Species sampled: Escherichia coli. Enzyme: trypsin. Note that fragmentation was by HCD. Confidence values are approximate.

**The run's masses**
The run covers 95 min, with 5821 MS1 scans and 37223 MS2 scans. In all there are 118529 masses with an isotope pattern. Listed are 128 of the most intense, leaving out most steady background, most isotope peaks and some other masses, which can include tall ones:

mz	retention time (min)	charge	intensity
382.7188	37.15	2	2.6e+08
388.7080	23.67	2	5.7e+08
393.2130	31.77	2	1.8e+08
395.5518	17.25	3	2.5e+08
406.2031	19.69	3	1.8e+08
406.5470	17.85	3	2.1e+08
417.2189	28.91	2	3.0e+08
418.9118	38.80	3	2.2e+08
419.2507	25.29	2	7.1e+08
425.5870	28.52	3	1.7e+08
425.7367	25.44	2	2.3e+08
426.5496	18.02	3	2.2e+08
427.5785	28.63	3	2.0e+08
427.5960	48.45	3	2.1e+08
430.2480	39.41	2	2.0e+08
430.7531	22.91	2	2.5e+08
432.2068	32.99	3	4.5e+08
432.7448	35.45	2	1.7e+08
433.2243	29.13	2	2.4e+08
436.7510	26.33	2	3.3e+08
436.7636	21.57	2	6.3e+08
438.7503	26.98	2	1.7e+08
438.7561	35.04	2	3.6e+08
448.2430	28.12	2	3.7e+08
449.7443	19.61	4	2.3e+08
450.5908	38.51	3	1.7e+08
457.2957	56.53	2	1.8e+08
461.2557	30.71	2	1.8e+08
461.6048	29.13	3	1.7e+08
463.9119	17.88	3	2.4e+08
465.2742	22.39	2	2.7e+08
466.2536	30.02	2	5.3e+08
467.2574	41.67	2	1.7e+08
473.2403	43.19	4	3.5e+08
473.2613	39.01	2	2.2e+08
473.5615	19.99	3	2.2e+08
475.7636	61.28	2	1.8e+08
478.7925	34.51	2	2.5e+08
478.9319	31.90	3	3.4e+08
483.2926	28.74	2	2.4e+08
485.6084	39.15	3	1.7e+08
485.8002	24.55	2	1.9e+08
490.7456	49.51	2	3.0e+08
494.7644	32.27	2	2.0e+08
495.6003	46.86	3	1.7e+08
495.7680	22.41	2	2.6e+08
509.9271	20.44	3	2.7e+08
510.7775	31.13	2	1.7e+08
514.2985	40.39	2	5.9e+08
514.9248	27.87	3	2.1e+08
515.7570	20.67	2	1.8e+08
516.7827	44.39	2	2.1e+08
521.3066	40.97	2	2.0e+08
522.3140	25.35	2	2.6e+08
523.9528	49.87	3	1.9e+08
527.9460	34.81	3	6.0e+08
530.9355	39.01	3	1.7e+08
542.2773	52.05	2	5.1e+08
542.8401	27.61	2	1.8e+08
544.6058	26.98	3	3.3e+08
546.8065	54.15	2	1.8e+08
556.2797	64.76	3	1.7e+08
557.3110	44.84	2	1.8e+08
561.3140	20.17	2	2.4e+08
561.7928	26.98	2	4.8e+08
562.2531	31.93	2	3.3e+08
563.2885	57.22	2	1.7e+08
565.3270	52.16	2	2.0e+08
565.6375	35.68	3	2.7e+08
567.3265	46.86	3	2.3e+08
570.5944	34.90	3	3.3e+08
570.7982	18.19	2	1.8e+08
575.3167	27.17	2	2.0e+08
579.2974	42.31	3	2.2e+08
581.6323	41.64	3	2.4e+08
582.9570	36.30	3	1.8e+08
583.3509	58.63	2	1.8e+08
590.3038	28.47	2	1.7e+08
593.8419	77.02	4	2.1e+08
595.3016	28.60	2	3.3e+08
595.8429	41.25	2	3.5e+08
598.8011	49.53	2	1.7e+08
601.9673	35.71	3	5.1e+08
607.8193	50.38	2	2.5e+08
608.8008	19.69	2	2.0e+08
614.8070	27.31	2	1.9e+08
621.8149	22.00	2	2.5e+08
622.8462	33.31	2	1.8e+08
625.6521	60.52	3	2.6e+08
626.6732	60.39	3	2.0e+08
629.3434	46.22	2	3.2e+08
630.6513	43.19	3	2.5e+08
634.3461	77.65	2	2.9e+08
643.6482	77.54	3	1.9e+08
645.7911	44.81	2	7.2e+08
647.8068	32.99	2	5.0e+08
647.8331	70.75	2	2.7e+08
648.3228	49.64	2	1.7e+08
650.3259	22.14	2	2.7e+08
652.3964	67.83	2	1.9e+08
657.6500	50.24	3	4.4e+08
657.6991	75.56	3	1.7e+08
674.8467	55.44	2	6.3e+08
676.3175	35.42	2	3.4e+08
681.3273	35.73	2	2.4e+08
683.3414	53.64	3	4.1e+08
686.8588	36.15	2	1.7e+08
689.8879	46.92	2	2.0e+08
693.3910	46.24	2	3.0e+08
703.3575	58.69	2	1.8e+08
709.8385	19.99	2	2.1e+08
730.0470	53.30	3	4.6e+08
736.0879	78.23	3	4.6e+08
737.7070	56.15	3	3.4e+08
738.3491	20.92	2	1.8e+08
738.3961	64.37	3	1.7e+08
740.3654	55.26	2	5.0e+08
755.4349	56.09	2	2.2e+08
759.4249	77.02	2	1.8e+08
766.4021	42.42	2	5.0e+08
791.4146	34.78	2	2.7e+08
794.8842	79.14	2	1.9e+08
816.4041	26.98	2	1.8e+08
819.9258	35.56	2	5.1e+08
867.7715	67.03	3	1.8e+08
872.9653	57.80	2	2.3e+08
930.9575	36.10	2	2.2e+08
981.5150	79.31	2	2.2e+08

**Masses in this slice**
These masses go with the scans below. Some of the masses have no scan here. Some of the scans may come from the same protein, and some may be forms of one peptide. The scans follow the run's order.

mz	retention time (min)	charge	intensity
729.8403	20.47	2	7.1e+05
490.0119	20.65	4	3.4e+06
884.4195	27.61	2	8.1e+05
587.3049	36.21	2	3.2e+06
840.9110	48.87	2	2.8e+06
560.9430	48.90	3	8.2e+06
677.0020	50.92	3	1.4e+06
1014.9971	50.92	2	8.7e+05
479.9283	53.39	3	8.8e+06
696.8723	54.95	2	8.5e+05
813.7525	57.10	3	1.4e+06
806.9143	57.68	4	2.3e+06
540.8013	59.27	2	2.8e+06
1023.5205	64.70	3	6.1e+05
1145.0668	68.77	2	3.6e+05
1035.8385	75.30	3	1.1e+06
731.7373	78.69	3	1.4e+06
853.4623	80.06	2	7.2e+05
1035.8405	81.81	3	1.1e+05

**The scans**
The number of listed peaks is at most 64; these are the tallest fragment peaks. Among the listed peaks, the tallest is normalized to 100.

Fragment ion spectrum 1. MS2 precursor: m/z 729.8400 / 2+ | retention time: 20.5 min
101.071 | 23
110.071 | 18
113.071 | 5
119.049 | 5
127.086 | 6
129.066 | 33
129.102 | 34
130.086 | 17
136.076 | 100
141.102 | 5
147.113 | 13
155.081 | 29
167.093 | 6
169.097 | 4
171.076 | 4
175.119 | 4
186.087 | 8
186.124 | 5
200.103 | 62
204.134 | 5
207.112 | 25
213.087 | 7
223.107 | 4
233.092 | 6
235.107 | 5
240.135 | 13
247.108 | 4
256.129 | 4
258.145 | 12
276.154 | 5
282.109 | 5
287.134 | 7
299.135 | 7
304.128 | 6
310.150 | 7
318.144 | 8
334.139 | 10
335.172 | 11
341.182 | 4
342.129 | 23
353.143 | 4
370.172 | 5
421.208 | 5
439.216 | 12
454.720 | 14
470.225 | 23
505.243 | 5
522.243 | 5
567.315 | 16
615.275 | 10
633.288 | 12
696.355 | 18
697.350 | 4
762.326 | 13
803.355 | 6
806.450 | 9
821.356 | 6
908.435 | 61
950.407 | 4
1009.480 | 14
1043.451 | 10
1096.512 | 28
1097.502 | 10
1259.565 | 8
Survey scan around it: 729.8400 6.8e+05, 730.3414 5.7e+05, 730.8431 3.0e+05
Match: GAAYSTPDEKYEK
Conf.: high, 99%
From: Membrane protein insertase YidC (yidC, P65625)
Annotated peaks: 101.071 [a2], 129.066 [b2], 129.102 [y1-H2O], 130.086 [y1-NH3], 136.076 [imm Y], 147.113 [y1], 200.103 [b3], 207.112 [int AY-CO], 213.087 [int PD], 235.107 [int AY], 258.145 [y2-H2O], 276.154 [y2], 342.129 [int PDE], 421.208 [y3-H2O], 439.216 [y3], 454.720 [y7(2+)], 470.225 [int PDEK], 505.243 [y8(2+)], 567.315 [y4], 633.288 [int PDEKY], 696.355 [y5], 762.326 [int PDEKYE], 908.435 [y7], 1009.480 [y8], 1096.512 [y9], 1259.565 [y10]

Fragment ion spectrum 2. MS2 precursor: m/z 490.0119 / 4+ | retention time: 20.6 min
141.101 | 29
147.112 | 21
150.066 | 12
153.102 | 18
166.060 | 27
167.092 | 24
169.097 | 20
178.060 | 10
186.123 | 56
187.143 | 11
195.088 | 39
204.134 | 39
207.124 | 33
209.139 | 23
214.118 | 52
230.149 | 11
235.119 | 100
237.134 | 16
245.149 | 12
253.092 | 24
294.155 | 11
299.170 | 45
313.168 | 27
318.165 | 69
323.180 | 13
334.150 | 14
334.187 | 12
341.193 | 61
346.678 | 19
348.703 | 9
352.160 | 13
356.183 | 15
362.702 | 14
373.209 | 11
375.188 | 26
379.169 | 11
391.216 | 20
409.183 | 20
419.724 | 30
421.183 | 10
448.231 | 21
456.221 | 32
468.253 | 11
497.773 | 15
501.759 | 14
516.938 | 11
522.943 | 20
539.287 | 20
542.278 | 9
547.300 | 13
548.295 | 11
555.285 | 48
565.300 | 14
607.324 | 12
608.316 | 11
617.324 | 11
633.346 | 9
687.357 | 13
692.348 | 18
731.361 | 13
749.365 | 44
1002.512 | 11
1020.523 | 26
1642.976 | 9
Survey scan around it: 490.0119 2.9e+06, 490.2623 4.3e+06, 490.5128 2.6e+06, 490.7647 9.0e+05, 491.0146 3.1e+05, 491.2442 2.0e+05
Match: no peptide assigned

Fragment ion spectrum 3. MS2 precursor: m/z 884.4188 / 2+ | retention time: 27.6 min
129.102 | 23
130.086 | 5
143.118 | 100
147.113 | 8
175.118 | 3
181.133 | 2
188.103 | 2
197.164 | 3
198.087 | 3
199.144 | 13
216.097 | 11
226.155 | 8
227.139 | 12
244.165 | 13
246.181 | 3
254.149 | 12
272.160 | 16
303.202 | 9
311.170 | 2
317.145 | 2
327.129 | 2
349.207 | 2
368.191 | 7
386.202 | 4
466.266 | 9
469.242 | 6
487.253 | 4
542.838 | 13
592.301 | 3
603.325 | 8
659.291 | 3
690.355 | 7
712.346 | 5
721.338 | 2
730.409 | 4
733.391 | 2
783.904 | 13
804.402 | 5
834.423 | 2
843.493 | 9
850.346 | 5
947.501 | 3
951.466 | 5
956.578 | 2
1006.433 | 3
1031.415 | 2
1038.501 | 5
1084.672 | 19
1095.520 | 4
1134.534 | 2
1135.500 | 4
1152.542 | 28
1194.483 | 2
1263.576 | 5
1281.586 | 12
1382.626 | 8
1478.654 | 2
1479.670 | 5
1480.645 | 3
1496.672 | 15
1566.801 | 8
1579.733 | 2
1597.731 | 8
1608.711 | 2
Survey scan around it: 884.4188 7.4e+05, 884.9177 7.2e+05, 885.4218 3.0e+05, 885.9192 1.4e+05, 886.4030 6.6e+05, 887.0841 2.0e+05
Match: [Carbamidomethyl]-ITNTEGGSFNSHYGVK
Conf.: medium, 80%
Runners-up: something unlisted (very low, 20%)
From: Metalloprotease PmbA (pmbA, P0AFK1), if the peptide is right
Annotated peaks: 129.102 [y1-H2O], 130.086 [y1-NH3], 143.118 [a1], 147.113 [y1], 188.103 [int TN-CO], 198.087 [int TN-H2O], 216.097 [int TN], 244.165 [a2], 246.181 [y2], 254.149 [b2-H2O], 272.160 [b2], 303.202 [y3], 317.145 [int TNT], 368.191 [b3-H2O], 386.202 [b3], 466.266 [y4], 469.242 [b4-H2O], 487.253 [b4], 603.325 [y5], 690.355 [y6], 804.402 [y7], 951.466 [y8], 1038.501 [y9], 1095.520 [y10], 1134.534 [y11-H2O], 1152.542 [y11], 1263.576 [y12-H2O], 1281.586 [y12], 1382.626 [y13], 1478.654 [y14-H2O], 1496.672 [y14], 1597.731 [y15]

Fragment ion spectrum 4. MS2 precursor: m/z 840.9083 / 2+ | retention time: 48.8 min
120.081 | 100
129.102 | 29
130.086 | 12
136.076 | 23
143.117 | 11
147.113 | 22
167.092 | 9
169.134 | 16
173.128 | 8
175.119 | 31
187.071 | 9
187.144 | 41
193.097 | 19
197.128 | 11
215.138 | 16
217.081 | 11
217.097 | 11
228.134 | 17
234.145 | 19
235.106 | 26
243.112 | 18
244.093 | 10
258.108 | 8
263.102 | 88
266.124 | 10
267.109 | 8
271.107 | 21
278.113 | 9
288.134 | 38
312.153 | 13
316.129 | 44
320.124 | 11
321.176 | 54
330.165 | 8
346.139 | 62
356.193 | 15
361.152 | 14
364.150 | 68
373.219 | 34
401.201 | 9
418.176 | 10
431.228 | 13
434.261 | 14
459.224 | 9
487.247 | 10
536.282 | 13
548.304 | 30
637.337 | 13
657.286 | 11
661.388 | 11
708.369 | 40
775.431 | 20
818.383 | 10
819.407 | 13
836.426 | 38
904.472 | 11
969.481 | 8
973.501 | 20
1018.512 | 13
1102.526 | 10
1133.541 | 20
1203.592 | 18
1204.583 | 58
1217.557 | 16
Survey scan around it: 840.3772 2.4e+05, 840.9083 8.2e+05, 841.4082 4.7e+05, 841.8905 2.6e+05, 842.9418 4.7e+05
Match: FDTIADNENLNISSK
Conf.: high, 99%
From: Membrane protein insertase YidC (yidC, P65625)
Annotated peaks: 120.081 [imm F], 129.102 [y1-H2O], 130.086 [y1-NH3], 147.113 [y1], 187.071 [int AD], 187.144 [int TI-CO], 197.128 [int TI-H2O], 215.138 [int TI], 217.081 [int DT], 228.134 [int NL], 234.145 [y2], 235.106 [a2], 244.093 [int NE], 263.102 [b2], 312.153 [int DTI-H2O], 321.176 [y3], 330.165 [int DTI], 346.139 [b3-H2O], 364.150 [b3], 401.201 [int DTIA], 434.261 [y4], 459.224 [b4-H2O], 548.304 [y5], 661.388 [y6], 775.431 [y7], 904.472 [y8], 1018.512 [y9], 1133.541 [y10], 1204.583 [y11]

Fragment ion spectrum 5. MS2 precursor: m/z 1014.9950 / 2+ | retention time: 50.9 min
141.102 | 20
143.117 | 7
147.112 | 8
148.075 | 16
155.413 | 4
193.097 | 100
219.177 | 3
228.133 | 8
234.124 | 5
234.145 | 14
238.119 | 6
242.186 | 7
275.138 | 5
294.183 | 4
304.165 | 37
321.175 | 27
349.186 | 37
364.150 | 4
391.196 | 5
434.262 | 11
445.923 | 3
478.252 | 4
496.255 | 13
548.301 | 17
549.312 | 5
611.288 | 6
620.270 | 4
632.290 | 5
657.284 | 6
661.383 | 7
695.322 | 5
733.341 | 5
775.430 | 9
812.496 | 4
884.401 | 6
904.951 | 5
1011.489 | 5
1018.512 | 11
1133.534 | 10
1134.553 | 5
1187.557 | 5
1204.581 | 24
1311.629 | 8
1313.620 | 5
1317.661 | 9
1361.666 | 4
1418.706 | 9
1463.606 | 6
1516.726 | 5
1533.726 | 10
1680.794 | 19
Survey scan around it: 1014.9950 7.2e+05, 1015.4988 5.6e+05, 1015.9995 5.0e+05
Relative to scan 4, this peptide measures about 348.17 Da heavier. Shared peaks include that scan's y3, y4, y5, y6, y7, y9, y10 and y11. Shifted by that mass: that scan's b2 to 611.288 (b4 here).
Match: [Carbamidomethyl]-YKFDTIADNENLNISSK
Conf.: fairly high, 90%
From: Membrane protein insertase YidC (yidC, P65625)
Annotated peaks: 147.112 [y1], 193.097 [a1], 228.133 [int NL], 234.145 [y2], 321.175 [y3], 349.186 [b2], 364.150 [int FDT], 391.196 [int KFD], 434.262 [y4], 478.252 [b3-H2O], 496.255 [b3], 548.301 [y5], 611.288 [b4], 661.383 [y6], 775.430 [y7], 904.951 [y16(2+)], 1011.489 [b8], 1018.512 [y9], 1133.534 [y10], 1187.557 [y11-NH3], 1204.581 [y11], 1317.661 [y12], 1418.706 [y13], 1516.726 [y14-NH3], 1533.726 [y14], 1680.794 [y15]

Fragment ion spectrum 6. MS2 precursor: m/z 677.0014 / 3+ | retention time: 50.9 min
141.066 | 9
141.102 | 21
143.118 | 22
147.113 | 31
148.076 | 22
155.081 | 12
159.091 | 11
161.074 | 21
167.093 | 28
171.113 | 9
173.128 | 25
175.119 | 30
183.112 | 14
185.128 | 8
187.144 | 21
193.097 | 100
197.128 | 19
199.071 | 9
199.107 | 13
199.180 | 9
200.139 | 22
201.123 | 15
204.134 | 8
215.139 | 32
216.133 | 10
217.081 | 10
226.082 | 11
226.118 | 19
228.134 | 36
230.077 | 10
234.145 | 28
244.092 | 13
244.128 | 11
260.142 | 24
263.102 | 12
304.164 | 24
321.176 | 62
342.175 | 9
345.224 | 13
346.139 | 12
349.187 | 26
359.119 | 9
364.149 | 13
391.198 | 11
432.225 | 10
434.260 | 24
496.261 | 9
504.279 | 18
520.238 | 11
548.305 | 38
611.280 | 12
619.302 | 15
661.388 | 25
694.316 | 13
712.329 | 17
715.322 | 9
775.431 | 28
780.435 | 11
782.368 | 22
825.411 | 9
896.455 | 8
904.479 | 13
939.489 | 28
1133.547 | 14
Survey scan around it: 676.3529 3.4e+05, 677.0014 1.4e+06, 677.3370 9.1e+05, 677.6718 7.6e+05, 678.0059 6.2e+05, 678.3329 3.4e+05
Same neutral mass as scan 5, in a different charge state and at about the same time. Recurring here: scan 5's y1, y2, y3, y4, y5, y6, y7 and y10.
Match: [Carbamidomethyl]-YKFDTIADNENLNISSK
Conf.: medium, 70%
Runners-up: something unlisted (very low, 30%)
From: Membrane protein insertase YidC (yidC, P65625), if the peptide is right
Annotated peaks: 147.113 [y1], 193.097 [a1], 216.133 [y2-H2O], 234.145 [y2], 321.176 [y3], 342.175 [int NLN], 346.139 [int FDT-H2O], 349.187 [b2], 359.119 [int DNE], 364.149 [int FDT], 391.198 [int KFD], 434.260 [y4], 548.305 [y5], 611.280 [b4], 661.388 [y6], 694.316 [b5-H2O], 712.329 [b5], 775.431 [y7], 825.411 [b6], 896.455 [b7], 904.479 [y8], 1133.547 [y10]

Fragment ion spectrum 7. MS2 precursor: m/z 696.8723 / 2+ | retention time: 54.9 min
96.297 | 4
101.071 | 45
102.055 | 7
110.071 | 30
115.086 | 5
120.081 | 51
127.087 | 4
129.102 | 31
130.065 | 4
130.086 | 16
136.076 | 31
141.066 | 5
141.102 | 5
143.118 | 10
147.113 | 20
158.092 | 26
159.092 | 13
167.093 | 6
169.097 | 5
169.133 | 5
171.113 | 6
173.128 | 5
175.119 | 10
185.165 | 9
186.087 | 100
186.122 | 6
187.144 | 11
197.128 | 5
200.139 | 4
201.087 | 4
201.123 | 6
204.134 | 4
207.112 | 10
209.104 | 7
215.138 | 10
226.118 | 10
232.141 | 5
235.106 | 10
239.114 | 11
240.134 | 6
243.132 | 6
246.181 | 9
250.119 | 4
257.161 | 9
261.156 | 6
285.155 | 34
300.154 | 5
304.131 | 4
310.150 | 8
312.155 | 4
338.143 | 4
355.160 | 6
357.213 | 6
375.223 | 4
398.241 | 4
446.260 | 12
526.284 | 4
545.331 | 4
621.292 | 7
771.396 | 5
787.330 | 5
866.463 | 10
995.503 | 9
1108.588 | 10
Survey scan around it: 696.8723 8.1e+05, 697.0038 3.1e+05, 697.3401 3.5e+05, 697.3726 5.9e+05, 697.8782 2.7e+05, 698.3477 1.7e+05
Match: [Carbamidomethyl]-AGVLESSFVAEVK
Conf.: medium, 70%
Runners-up: something unlisted (very low, 30%)
From: Ketol-acid reductoisomerase (NADP(+)) (ilvC, P58256), if the peptide is right
Annotated peaks: 101.071 [a1], 102.055 [imm E], 120.081 [imm F], 129.102 [y1-H2O], 130.086 [y1-NH3], 143.118 [int VA-CO], 147.113 [y1], 158.092 [a2], 171.113 [int VA], 186.087 [b2], 201.087 [int AE], 207.112 [int SF-CO], 215.138 [int LE-CO], 235.106 [int SF], 243.132 [int LE], 246.181 [y2], 257.161 [a3], 285.155 [b3], 300.154 [int VAE], 357.213 [y3-H2O], 375.223 [y3], 398.241 [b4], 446.260 [y4], 545.331 [y5], 866.463 [y8], 995.503 [y9], 1108.588 [y10]

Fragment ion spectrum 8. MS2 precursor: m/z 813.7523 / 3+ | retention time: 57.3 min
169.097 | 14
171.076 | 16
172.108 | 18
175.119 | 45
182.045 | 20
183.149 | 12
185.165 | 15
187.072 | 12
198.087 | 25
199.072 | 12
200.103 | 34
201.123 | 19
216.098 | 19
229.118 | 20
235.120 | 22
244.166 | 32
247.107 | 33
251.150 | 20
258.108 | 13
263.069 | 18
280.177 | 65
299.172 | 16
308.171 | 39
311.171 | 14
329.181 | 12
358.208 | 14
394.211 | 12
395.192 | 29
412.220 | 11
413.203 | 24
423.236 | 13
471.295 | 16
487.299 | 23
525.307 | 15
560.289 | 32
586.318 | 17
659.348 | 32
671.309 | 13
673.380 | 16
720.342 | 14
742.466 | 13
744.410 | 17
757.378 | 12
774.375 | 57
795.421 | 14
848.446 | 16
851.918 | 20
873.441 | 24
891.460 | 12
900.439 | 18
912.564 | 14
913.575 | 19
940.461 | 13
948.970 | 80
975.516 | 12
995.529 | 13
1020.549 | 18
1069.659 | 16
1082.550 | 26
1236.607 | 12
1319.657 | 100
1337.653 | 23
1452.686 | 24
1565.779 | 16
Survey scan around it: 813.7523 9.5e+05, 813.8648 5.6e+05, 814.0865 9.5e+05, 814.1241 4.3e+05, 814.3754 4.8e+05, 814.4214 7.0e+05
Match: QSITLPPHLDTGSSNFALHTFR
Conf.: high, 99%
From: Membrane protein insertase YidC (yidC, P65625)
Annotated peaks: 175.119 [y1], 198.087 [b2-H2O], 199.072 [b2-NH3], 201.123 [int SI], 216.098 [b2], 229.118 [int LD], 235.120 [int PH], 251.150 [int HL], 311.171 [b3-H2O], 329.181 [b3], 412.220 [b4-H2O], 413.203 [b4-NH3], 423.236 [y3], 525.307 [b5-H2O], 560.289 [y4], 673.380 [y5], 744.410 [y6], 774.375 [y14-H2O(2+)], 851.918 [y15(2+)], 900.439 [y16(2+)], 940.461 [y17-NH3(2+)], 948.970 [y17(2+)], 1236.607 [y11], 1319.657 [y12-H2O], 1337.653 [y12], 1452.686 [y13], 1565.779 [y14]

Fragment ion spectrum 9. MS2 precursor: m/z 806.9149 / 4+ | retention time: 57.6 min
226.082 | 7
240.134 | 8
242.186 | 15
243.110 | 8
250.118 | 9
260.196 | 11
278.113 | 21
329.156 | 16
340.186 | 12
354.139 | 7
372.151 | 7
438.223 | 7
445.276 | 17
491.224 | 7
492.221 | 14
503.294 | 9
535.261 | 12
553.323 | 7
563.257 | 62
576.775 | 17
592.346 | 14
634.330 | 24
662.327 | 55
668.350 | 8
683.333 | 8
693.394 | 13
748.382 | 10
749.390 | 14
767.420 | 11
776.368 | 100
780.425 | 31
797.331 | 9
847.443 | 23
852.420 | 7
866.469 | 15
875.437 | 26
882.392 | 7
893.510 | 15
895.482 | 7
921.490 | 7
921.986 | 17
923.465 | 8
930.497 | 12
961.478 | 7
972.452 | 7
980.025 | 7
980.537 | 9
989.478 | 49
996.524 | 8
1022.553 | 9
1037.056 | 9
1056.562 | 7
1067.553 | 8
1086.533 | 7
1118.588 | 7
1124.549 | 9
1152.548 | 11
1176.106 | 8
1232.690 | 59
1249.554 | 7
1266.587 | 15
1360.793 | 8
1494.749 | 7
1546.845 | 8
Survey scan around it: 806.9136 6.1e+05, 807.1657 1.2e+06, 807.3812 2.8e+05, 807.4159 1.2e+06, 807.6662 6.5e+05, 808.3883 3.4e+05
Match: RGDYAVNVNYNVQNAGEKPLEISTFGQLK
Conf.: high, 99%
From: Membrane protein insertase YidC (yidC, P65625)
Annotated peaks: 242.186 [y2-H2O], 243.110 [int QN], 250.118 [int NY-CO], 260.196 [y2], 278.113 [int NY], 329.156 [b3], 340.186 [int PLE], 372.151 [int NAGE], 438.223 [b8(2+)], 445.276 [y4], 491.224 [int NVNY], 492.221 [b4], 535.261 [a5], 563.257 [b5], 576.775 [b10(2+)], 592.346 [y5], 634.330 [a6], 662.327 [b6], 683.333 [b12(2+)], 693.394 [y6], 776.368 [b7], 780.425 [y7], 847.443 [a8], 866.469 [y16(2+)], 875.437 [b8], 893.510 [y8], 921.490 [y17-H2O(2+)], 921.986 [y17-NH3(2+)], 930.497 [y17(2+)], 972.452 [b9-NH3], 980.025 [y18(2+)], 989.478 [b9], 1022.553 [y9], 1037.056 [y19(2+)], 1118.588 [y20(2+)], 1124.549 [a10], 1152.548 [b10], 1232.690 [y11], 1249.554 [b11-NH3], 1266.587 [b11], 1360.793 [y12], 1546.845 [y14]

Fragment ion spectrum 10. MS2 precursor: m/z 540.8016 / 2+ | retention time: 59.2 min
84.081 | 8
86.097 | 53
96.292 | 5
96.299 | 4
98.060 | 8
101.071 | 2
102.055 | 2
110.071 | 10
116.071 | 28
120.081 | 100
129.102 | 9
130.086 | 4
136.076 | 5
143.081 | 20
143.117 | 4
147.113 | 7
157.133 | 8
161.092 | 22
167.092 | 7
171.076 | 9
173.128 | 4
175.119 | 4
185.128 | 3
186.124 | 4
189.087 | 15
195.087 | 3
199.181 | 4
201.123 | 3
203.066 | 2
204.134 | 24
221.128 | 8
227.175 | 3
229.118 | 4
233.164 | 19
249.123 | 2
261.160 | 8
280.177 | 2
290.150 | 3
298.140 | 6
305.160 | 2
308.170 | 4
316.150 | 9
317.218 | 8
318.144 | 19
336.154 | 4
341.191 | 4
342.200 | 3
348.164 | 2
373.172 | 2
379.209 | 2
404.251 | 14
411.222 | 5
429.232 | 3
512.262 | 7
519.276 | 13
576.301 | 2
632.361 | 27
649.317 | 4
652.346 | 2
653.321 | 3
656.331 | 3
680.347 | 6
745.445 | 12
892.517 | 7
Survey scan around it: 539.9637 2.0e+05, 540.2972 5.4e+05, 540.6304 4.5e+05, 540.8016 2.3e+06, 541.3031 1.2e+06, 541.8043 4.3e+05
Match: STFLLDSLGK
Conf.: high, 99%
From: Metalloprotease PmbA (pmbA, P0AFK1)
Annotated peaks: 84.081 [imm K-NH3], 86.097 [imm L/I], 120.081 [imm F], 129.102 [y1-H2O], 130.086 [y1-NH3], 147.113 [y1], 161.092 [a2], 171.076 [b2-H2O], 173.128 [int SL-CO], 186.124 [y2-H2O], 189.087 [b2], 199.181 [int LL-CO], 201.123 [int SL], 203.066 [int DS], 204.134 [y2], 221.128 [int TF-CO], 227.175 [int LL], 229.118 [int LD], 233.164 [int FL-CO], 249.123 [int TF], 261.160 [int FL], 298.140 [int LDS-H2O], 308.170 [y6-NH3(2+)], 316.150 [int LDS], 317.218 [y3], 318.144 [b3-H2O], 336.154 [b3], 342.200 [int LLD], 373.172 [int DSLG], 404.251 [y4], 429.232 [int LLDS], 519.276 [y5], 632.361 [y6], 745.445 [y7], 892.517 [y8]

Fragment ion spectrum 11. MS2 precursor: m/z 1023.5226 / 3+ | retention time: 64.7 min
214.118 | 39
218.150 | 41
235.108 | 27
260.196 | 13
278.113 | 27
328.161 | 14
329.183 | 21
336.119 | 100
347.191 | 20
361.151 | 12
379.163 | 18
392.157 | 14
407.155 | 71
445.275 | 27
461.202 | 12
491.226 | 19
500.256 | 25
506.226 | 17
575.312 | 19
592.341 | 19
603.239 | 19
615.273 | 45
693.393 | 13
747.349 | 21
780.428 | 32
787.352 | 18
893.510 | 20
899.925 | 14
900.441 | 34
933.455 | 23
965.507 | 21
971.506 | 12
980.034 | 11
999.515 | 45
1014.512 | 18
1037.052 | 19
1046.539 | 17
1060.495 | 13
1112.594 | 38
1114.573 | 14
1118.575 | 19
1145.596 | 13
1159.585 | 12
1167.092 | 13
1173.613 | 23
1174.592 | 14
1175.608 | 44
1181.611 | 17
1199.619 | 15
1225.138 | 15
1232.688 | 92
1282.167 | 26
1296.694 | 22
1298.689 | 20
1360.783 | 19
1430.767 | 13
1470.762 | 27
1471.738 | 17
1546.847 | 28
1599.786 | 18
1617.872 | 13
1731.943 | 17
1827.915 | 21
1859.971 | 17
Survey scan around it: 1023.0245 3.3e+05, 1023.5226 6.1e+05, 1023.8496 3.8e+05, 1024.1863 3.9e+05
Relative to scan 9, the neutral mass is about 156.08 Da lighter. Shared peaks include that scan's y7, y8, y11, y12, y14, y18(2+), y19(2+) and y20(2+).
Match: GDYAVNVNYNVQNAGEKPLEISTFGQLK
Conf.: fairly high, 90%
From: Membrane protein insertase YidC (yidC, P65625)
Annotated peaks: 214.118 [int VN], 235.108 [int YA], 260.196 [y2], 278.113 [int NY], 328.161 [int NVN], 336.119 [b3], 379.163 [a4], 392.157 [int NYN], 407.155 [b4], 445.275 [y4], 491.226 [int NVNY], 506.226 [b5], 575.312 [y5-NH3], 592.341 [y5], 603.239 [b6-NH3], 693.393 [y6], 780.428 [y7], 893.510 [y8], 971.506 [y18-NH3(2+)], 980.034 [y18(2+)], 1037.052 [y19(2+)], 1118.575 [y20(2+)], 1167.092 [y21-NH3(2+)], 1175.608 [y21(2+)], 1225.138 [y22(2+)], 1232.688 [y11], 1282.167 [y23(2+)], 1360.783 [y12], 1546.847 [y14], 1617.872 [y15], 1731.943 [y16], 1859.971 [y17]

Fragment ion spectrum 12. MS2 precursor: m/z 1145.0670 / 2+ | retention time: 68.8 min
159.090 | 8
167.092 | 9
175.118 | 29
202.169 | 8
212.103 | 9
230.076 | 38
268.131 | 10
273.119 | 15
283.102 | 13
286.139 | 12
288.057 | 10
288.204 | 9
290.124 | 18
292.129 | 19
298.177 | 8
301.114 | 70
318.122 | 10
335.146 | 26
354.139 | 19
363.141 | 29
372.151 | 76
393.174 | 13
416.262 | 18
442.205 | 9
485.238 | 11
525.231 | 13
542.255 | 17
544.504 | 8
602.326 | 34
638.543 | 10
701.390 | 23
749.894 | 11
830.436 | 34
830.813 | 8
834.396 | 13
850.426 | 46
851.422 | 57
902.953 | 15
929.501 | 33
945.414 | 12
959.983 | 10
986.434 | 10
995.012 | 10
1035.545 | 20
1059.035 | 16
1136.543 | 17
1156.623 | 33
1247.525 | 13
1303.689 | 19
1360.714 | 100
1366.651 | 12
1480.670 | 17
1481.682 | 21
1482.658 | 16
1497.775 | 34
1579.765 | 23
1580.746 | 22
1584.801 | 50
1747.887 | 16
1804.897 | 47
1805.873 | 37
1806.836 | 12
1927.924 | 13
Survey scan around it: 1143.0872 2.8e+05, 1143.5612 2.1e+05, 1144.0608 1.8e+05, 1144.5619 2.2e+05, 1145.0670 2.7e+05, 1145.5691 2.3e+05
Match: [Carbamidomethyl]-DGAALGYSHGFNIVEVGEQIR
Conf.: medium, 80%
Runners-up: D[Carbamidomethyl]GAALGYSHGFNIVEVGEQIR (very low, 5%)
From: Ketol-acid reductoisomerase (NADP(+)) (ilvC, P58256)
Annotated peaks for the leading candidate: 175.118 [y1], 230.076 [b2], 268.131 [int EVG-H2O], 273.119 [a3], 283.102 [b3-H2O], 286.139 [int EVG], 288.204 [y2], 301.114 [b3], 354.139 [b4-H2O], 372.151 [b4], 416.262 [y3], 485.238 [b5], 542.255 [b6], 602.326 [y5], 701.390 [y6], 830.436 [y7], 902.953 [y16(2+)], 929.501 [y8], 986.434 [b10], 995.012 [y18(2+)], 1059.035 [y20(2+)], 1136.543 [parent-NH3(2+)], 1156.623 [y10], 1247.525 [b12], 1303.689 [y11], 1360.714 [y12], 1497.775 [y13], 1584.801 [y14], 1747.887 [y15], 1804.897 [y16]

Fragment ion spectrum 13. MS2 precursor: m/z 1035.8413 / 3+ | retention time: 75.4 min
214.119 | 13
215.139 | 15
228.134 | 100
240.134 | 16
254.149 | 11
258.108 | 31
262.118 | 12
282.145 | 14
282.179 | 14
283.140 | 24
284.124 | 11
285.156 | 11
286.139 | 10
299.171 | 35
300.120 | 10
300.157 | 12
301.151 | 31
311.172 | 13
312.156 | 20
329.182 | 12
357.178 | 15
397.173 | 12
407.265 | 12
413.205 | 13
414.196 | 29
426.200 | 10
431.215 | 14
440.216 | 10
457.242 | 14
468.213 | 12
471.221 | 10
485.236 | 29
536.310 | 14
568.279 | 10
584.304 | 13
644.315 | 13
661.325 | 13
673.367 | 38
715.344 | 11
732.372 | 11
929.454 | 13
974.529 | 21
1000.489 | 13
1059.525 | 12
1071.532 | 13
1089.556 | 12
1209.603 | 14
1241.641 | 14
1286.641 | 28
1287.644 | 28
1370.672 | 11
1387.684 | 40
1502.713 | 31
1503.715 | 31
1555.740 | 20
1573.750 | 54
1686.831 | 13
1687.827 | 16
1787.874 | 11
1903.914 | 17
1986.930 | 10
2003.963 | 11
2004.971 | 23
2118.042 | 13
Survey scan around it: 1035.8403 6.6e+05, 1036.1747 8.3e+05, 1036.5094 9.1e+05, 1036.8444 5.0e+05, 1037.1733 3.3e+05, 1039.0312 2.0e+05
Match: no confident match

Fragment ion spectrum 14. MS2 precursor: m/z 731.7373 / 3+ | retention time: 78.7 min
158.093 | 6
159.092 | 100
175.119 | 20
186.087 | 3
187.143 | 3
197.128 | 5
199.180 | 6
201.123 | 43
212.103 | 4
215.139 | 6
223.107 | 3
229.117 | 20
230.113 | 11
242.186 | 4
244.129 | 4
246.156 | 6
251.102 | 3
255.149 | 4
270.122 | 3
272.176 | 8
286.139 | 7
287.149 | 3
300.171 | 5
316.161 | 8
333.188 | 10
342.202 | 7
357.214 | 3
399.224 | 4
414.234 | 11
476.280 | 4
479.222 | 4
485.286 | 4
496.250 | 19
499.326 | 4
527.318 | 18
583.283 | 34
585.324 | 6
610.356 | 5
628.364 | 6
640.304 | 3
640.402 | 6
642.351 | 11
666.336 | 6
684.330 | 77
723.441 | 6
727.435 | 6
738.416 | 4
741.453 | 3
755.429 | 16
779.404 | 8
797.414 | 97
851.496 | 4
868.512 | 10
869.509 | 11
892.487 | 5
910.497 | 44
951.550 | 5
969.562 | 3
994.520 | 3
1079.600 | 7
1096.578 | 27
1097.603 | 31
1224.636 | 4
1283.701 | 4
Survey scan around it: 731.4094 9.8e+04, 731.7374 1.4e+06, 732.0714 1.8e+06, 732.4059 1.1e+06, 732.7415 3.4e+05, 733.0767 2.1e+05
Match: DIIKDGILTQWLLTSYSAR
Conf.: high, 99%
From: Metalloprotease PmbA (pmbA, P0AFK1)
Annotated peaks: 158.093 [y1-NH3], 159.092 [imm W], 175.119 [y1], 187.143 [int LT-CO], 197.128 [int LT-H2O], 201.123 [a2], 212.103 [int TQ-H2O], 215.139 [int LT], 223.107 [int SY-CO], 229.117 [b2], 230.113 [int TQ], 242.186 [int IK], 244.129 [int KD], 246.156 [y2], 251.102 [int SY], 272.176 [int WL-CO], 286.139 [int DGI], 300.171 [int WL], 316.161 [y3-NH3], 333.188 [y3], 342.202 [b3], 357.214 [int IKD], 399.224 [int DGIL], 414.234 [int IKDG], 476.280 [b9-H2O(2+)], 479.222 [y4-NH3], 485.286 [b9(2+)], 496.250 [y4], 583.283 [y5], 585.324 [b5], 642.351 [b6], 684.330 [y6], 727.435 [a7], 755.429 [b7], 779.404 [y7-H2O], 797.414 [y7], 868.512 [b8], 869.509 [b8+i], 892.487 [y8-H2O], 910.497 [y8], 951.550 [b9-H2O], 969.562 [b9], 1079.600 [b10-H2O], 1096.578 [y9], 1224.636 [y10], 1283.701 [b11]

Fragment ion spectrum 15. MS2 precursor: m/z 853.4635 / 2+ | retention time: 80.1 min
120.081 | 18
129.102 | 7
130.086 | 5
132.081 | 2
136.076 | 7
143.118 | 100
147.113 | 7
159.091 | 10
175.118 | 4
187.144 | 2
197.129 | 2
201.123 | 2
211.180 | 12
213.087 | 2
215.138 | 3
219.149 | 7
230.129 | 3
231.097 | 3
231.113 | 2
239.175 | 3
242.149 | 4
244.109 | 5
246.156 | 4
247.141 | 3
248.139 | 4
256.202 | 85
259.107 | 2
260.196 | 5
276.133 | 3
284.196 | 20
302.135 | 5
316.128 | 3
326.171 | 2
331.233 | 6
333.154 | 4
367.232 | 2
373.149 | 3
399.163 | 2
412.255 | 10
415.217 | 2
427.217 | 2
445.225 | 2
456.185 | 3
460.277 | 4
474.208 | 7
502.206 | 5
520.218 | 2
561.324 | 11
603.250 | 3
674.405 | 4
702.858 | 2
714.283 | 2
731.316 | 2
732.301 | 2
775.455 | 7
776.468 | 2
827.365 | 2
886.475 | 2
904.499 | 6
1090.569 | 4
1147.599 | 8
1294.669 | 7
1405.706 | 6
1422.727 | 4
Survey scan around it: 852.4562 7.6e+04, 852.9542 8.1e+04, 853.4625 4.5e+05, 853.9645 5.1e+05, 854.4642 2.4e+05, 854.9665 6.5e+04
Match: [Carbamidomethyl]-LIQFGWETITEALK
Conf.: medium, 70%
Runners-up: something unlisted (very low, 30%)
From: Ketol-acid reductoisomerase (NADP(+)) (ilvC, P58256), if the peptide is right
Annotated peaks: 120.081 [imm F], 129.102 [y1-H2O], 130.086 [y1-NH3], 143.118 [a1], 147.113 [y1], 159.091 [imm W], 187.144 [int TI-CO], 197.129 [int TI-H2O], 213.087 [int ET-H2O], 215.138 [int TI], 231.097 [int ET], 242.149 [int IQ], 244.109 [int GW], 248.139 [int QF-CO], 256.202 [a2], 260.196 [y2], 276.133 [int QF], 284.196 [b2], 302.135 [int TEA], 316.128 [int WE], 331.233 [y3], 333.154 [int QFG], 373.149 [int GWE], 412.255 [b3], 415.217 [int ITEA], 445.225 [int ETIT], 460.277 [y4], 520.218 [int FGWE], 561.324 [y5], 674.405 [y6], 702.858 [y12-H2O(2+)], 775.455 [y7], 904.499 [y8], 1090.569 [y9], 1147.599 [y10], 1294.669 [y11], 1405.706 [y12-NH3], 1422.727 [y12]

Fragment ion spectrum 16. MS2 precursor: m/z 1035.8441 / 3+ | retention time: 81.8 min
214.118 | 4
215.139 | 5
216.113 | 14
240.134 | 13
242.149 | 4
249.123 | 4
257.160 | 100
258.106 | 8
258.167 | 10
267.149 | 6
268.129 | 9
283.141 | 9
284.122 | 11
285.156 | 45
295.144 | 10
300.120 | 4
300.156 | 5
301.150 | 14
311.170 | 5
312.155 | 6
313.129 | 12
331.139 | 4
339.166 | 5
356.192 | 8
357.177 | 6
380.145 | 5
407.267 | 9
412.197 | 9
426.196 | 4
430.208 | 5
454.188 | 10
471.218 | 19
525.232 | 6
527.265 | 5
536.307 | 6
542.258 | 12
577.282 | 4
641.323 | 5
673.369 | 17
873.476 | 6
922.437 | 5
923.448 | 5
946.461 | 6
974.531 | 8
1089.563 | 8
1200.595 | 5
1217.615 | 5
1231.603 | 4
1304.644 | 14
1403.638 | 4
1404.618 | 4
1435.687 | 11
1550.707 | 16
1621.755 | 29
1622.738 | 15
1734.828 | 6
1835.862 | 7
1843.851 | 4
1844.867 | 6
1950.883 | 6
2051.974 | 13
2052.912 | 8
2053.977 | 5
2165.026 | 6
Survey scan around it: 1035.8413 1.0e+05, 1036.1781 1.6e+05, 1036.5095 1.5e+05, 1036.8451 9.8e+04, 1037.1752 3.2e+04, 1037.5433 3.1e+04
Match: [Carbamidomethyl]-NIADAVNSVLTDTIADMSQDTSIHEFIK
Conf.: medium, 65%
Runners-up: something unlisted (very low, 35%)
From: Uncharacterized lipoprotein YajG (yajG, P0ADA5), if the peptide is right
Annotated peaks: 214.118 [int VN], 215.139 [int LT], 257.160 [a2], 258.106 [int ADA], 267.149 [b2-H2O], 268.129 [b2-NH3], 283.141 [int VNS-H2O], 285.156 [b2], 300.156 [int IAD], 301.150 [int VNS], 339.166 [b3-NH3], 356.192 [b3], 357.177 [int ADAV], 407.267 [y3], 454.188 [b4-NH3], 471.218 [b4], 525.232 [b5-NH3], 527.265 [int IHEF], 536.307 [y4], 542.258 [b5], 641.323 [b6], 673.369 [y5], 873.476 [y7], 923.448 [b9-H2O], 974.531 [y8], 1089.563 [y9], 1200.595 [y10-NH3], 1217.615 [y10], 1304.644 [y11], 1435.687 [y12], 1550.707 [y13], 1621.755 [y14], 1734.828 [y15], 1835.862 [y16], 1950.883 [y17], 2051.974 [y18], 2165.026 [y19]

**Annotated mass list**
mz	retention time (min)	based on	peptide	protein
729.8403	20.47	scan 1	GAAYSTPDEKYEK	yidC
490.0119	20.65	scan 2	no label	-
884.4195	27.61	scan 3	[Carbamidomethyl]-ITNTEGGSFNSHYGVK (uncertain)	pmbA, if the peptide is right
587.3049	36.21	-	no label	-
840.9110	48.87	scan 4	FDTIADNENLNISSK	yidC
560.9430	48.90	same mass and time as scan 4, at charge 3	FDTIADNENLNISSK	yidC
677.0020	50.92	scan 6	[Carbamidomethyl]-YKFDTIADNENLNISSK (uncertain)	yidC, if the peptide is right
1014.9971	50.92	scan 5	[Carbamidomethyl]-YKFDTIADNENLNISSK	yidC
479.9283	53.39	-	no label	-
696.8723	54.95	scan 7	[Carbamidomethyl]-AGVLESSFVAEVK (uncertain)	ilvC, if the peptide is right
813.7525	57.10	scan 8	QSITLPPHLDTGSSNFALHTFR	yidC
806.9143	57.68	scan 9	RGDYAVNVNYNVQNAGEKPLEISTFGQLK	yidC
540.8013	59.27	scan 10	STFLLDSLGK	pmbA
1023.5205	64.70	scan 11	GDYAVNVNYNVQNAGEKPLEISTFGQLK	yidC
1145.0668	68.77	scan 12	[Carbamidomethyl]-DGAALGYSHGFNIVEVGEQIR (site uncertain)	ilvC
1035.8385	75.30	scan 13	no label	-
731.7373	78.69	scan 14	DIIKDGILTQWLLTSYSAR	pmbA
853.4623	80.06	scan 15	[Carbamidomethyl]-LIQFGWETITEALK (uncertain)	ilvC, if the peptide is right
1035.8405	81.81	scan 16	[Carbamidomethyl]-NIADAVNSVLTDTIADMSQDTSIHEFIK (uncertain)	yajG, if the peptide is right

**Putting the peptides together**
- Scans 1, 4, 5, 8, 9 and 11: 6 peptides of Membrane protein insertase YidC (yidC, P65625). These scans cover residues 169-249 of its 548 residues. Scan 6 may belong here too.
- Scans 10 and 14: 2 peptides of Metalloprotease PmbA (pmbA, P0AFK1). These scans cover residues 273-282 and 317-335 of its 450 residues. Scan 3 may belong here too.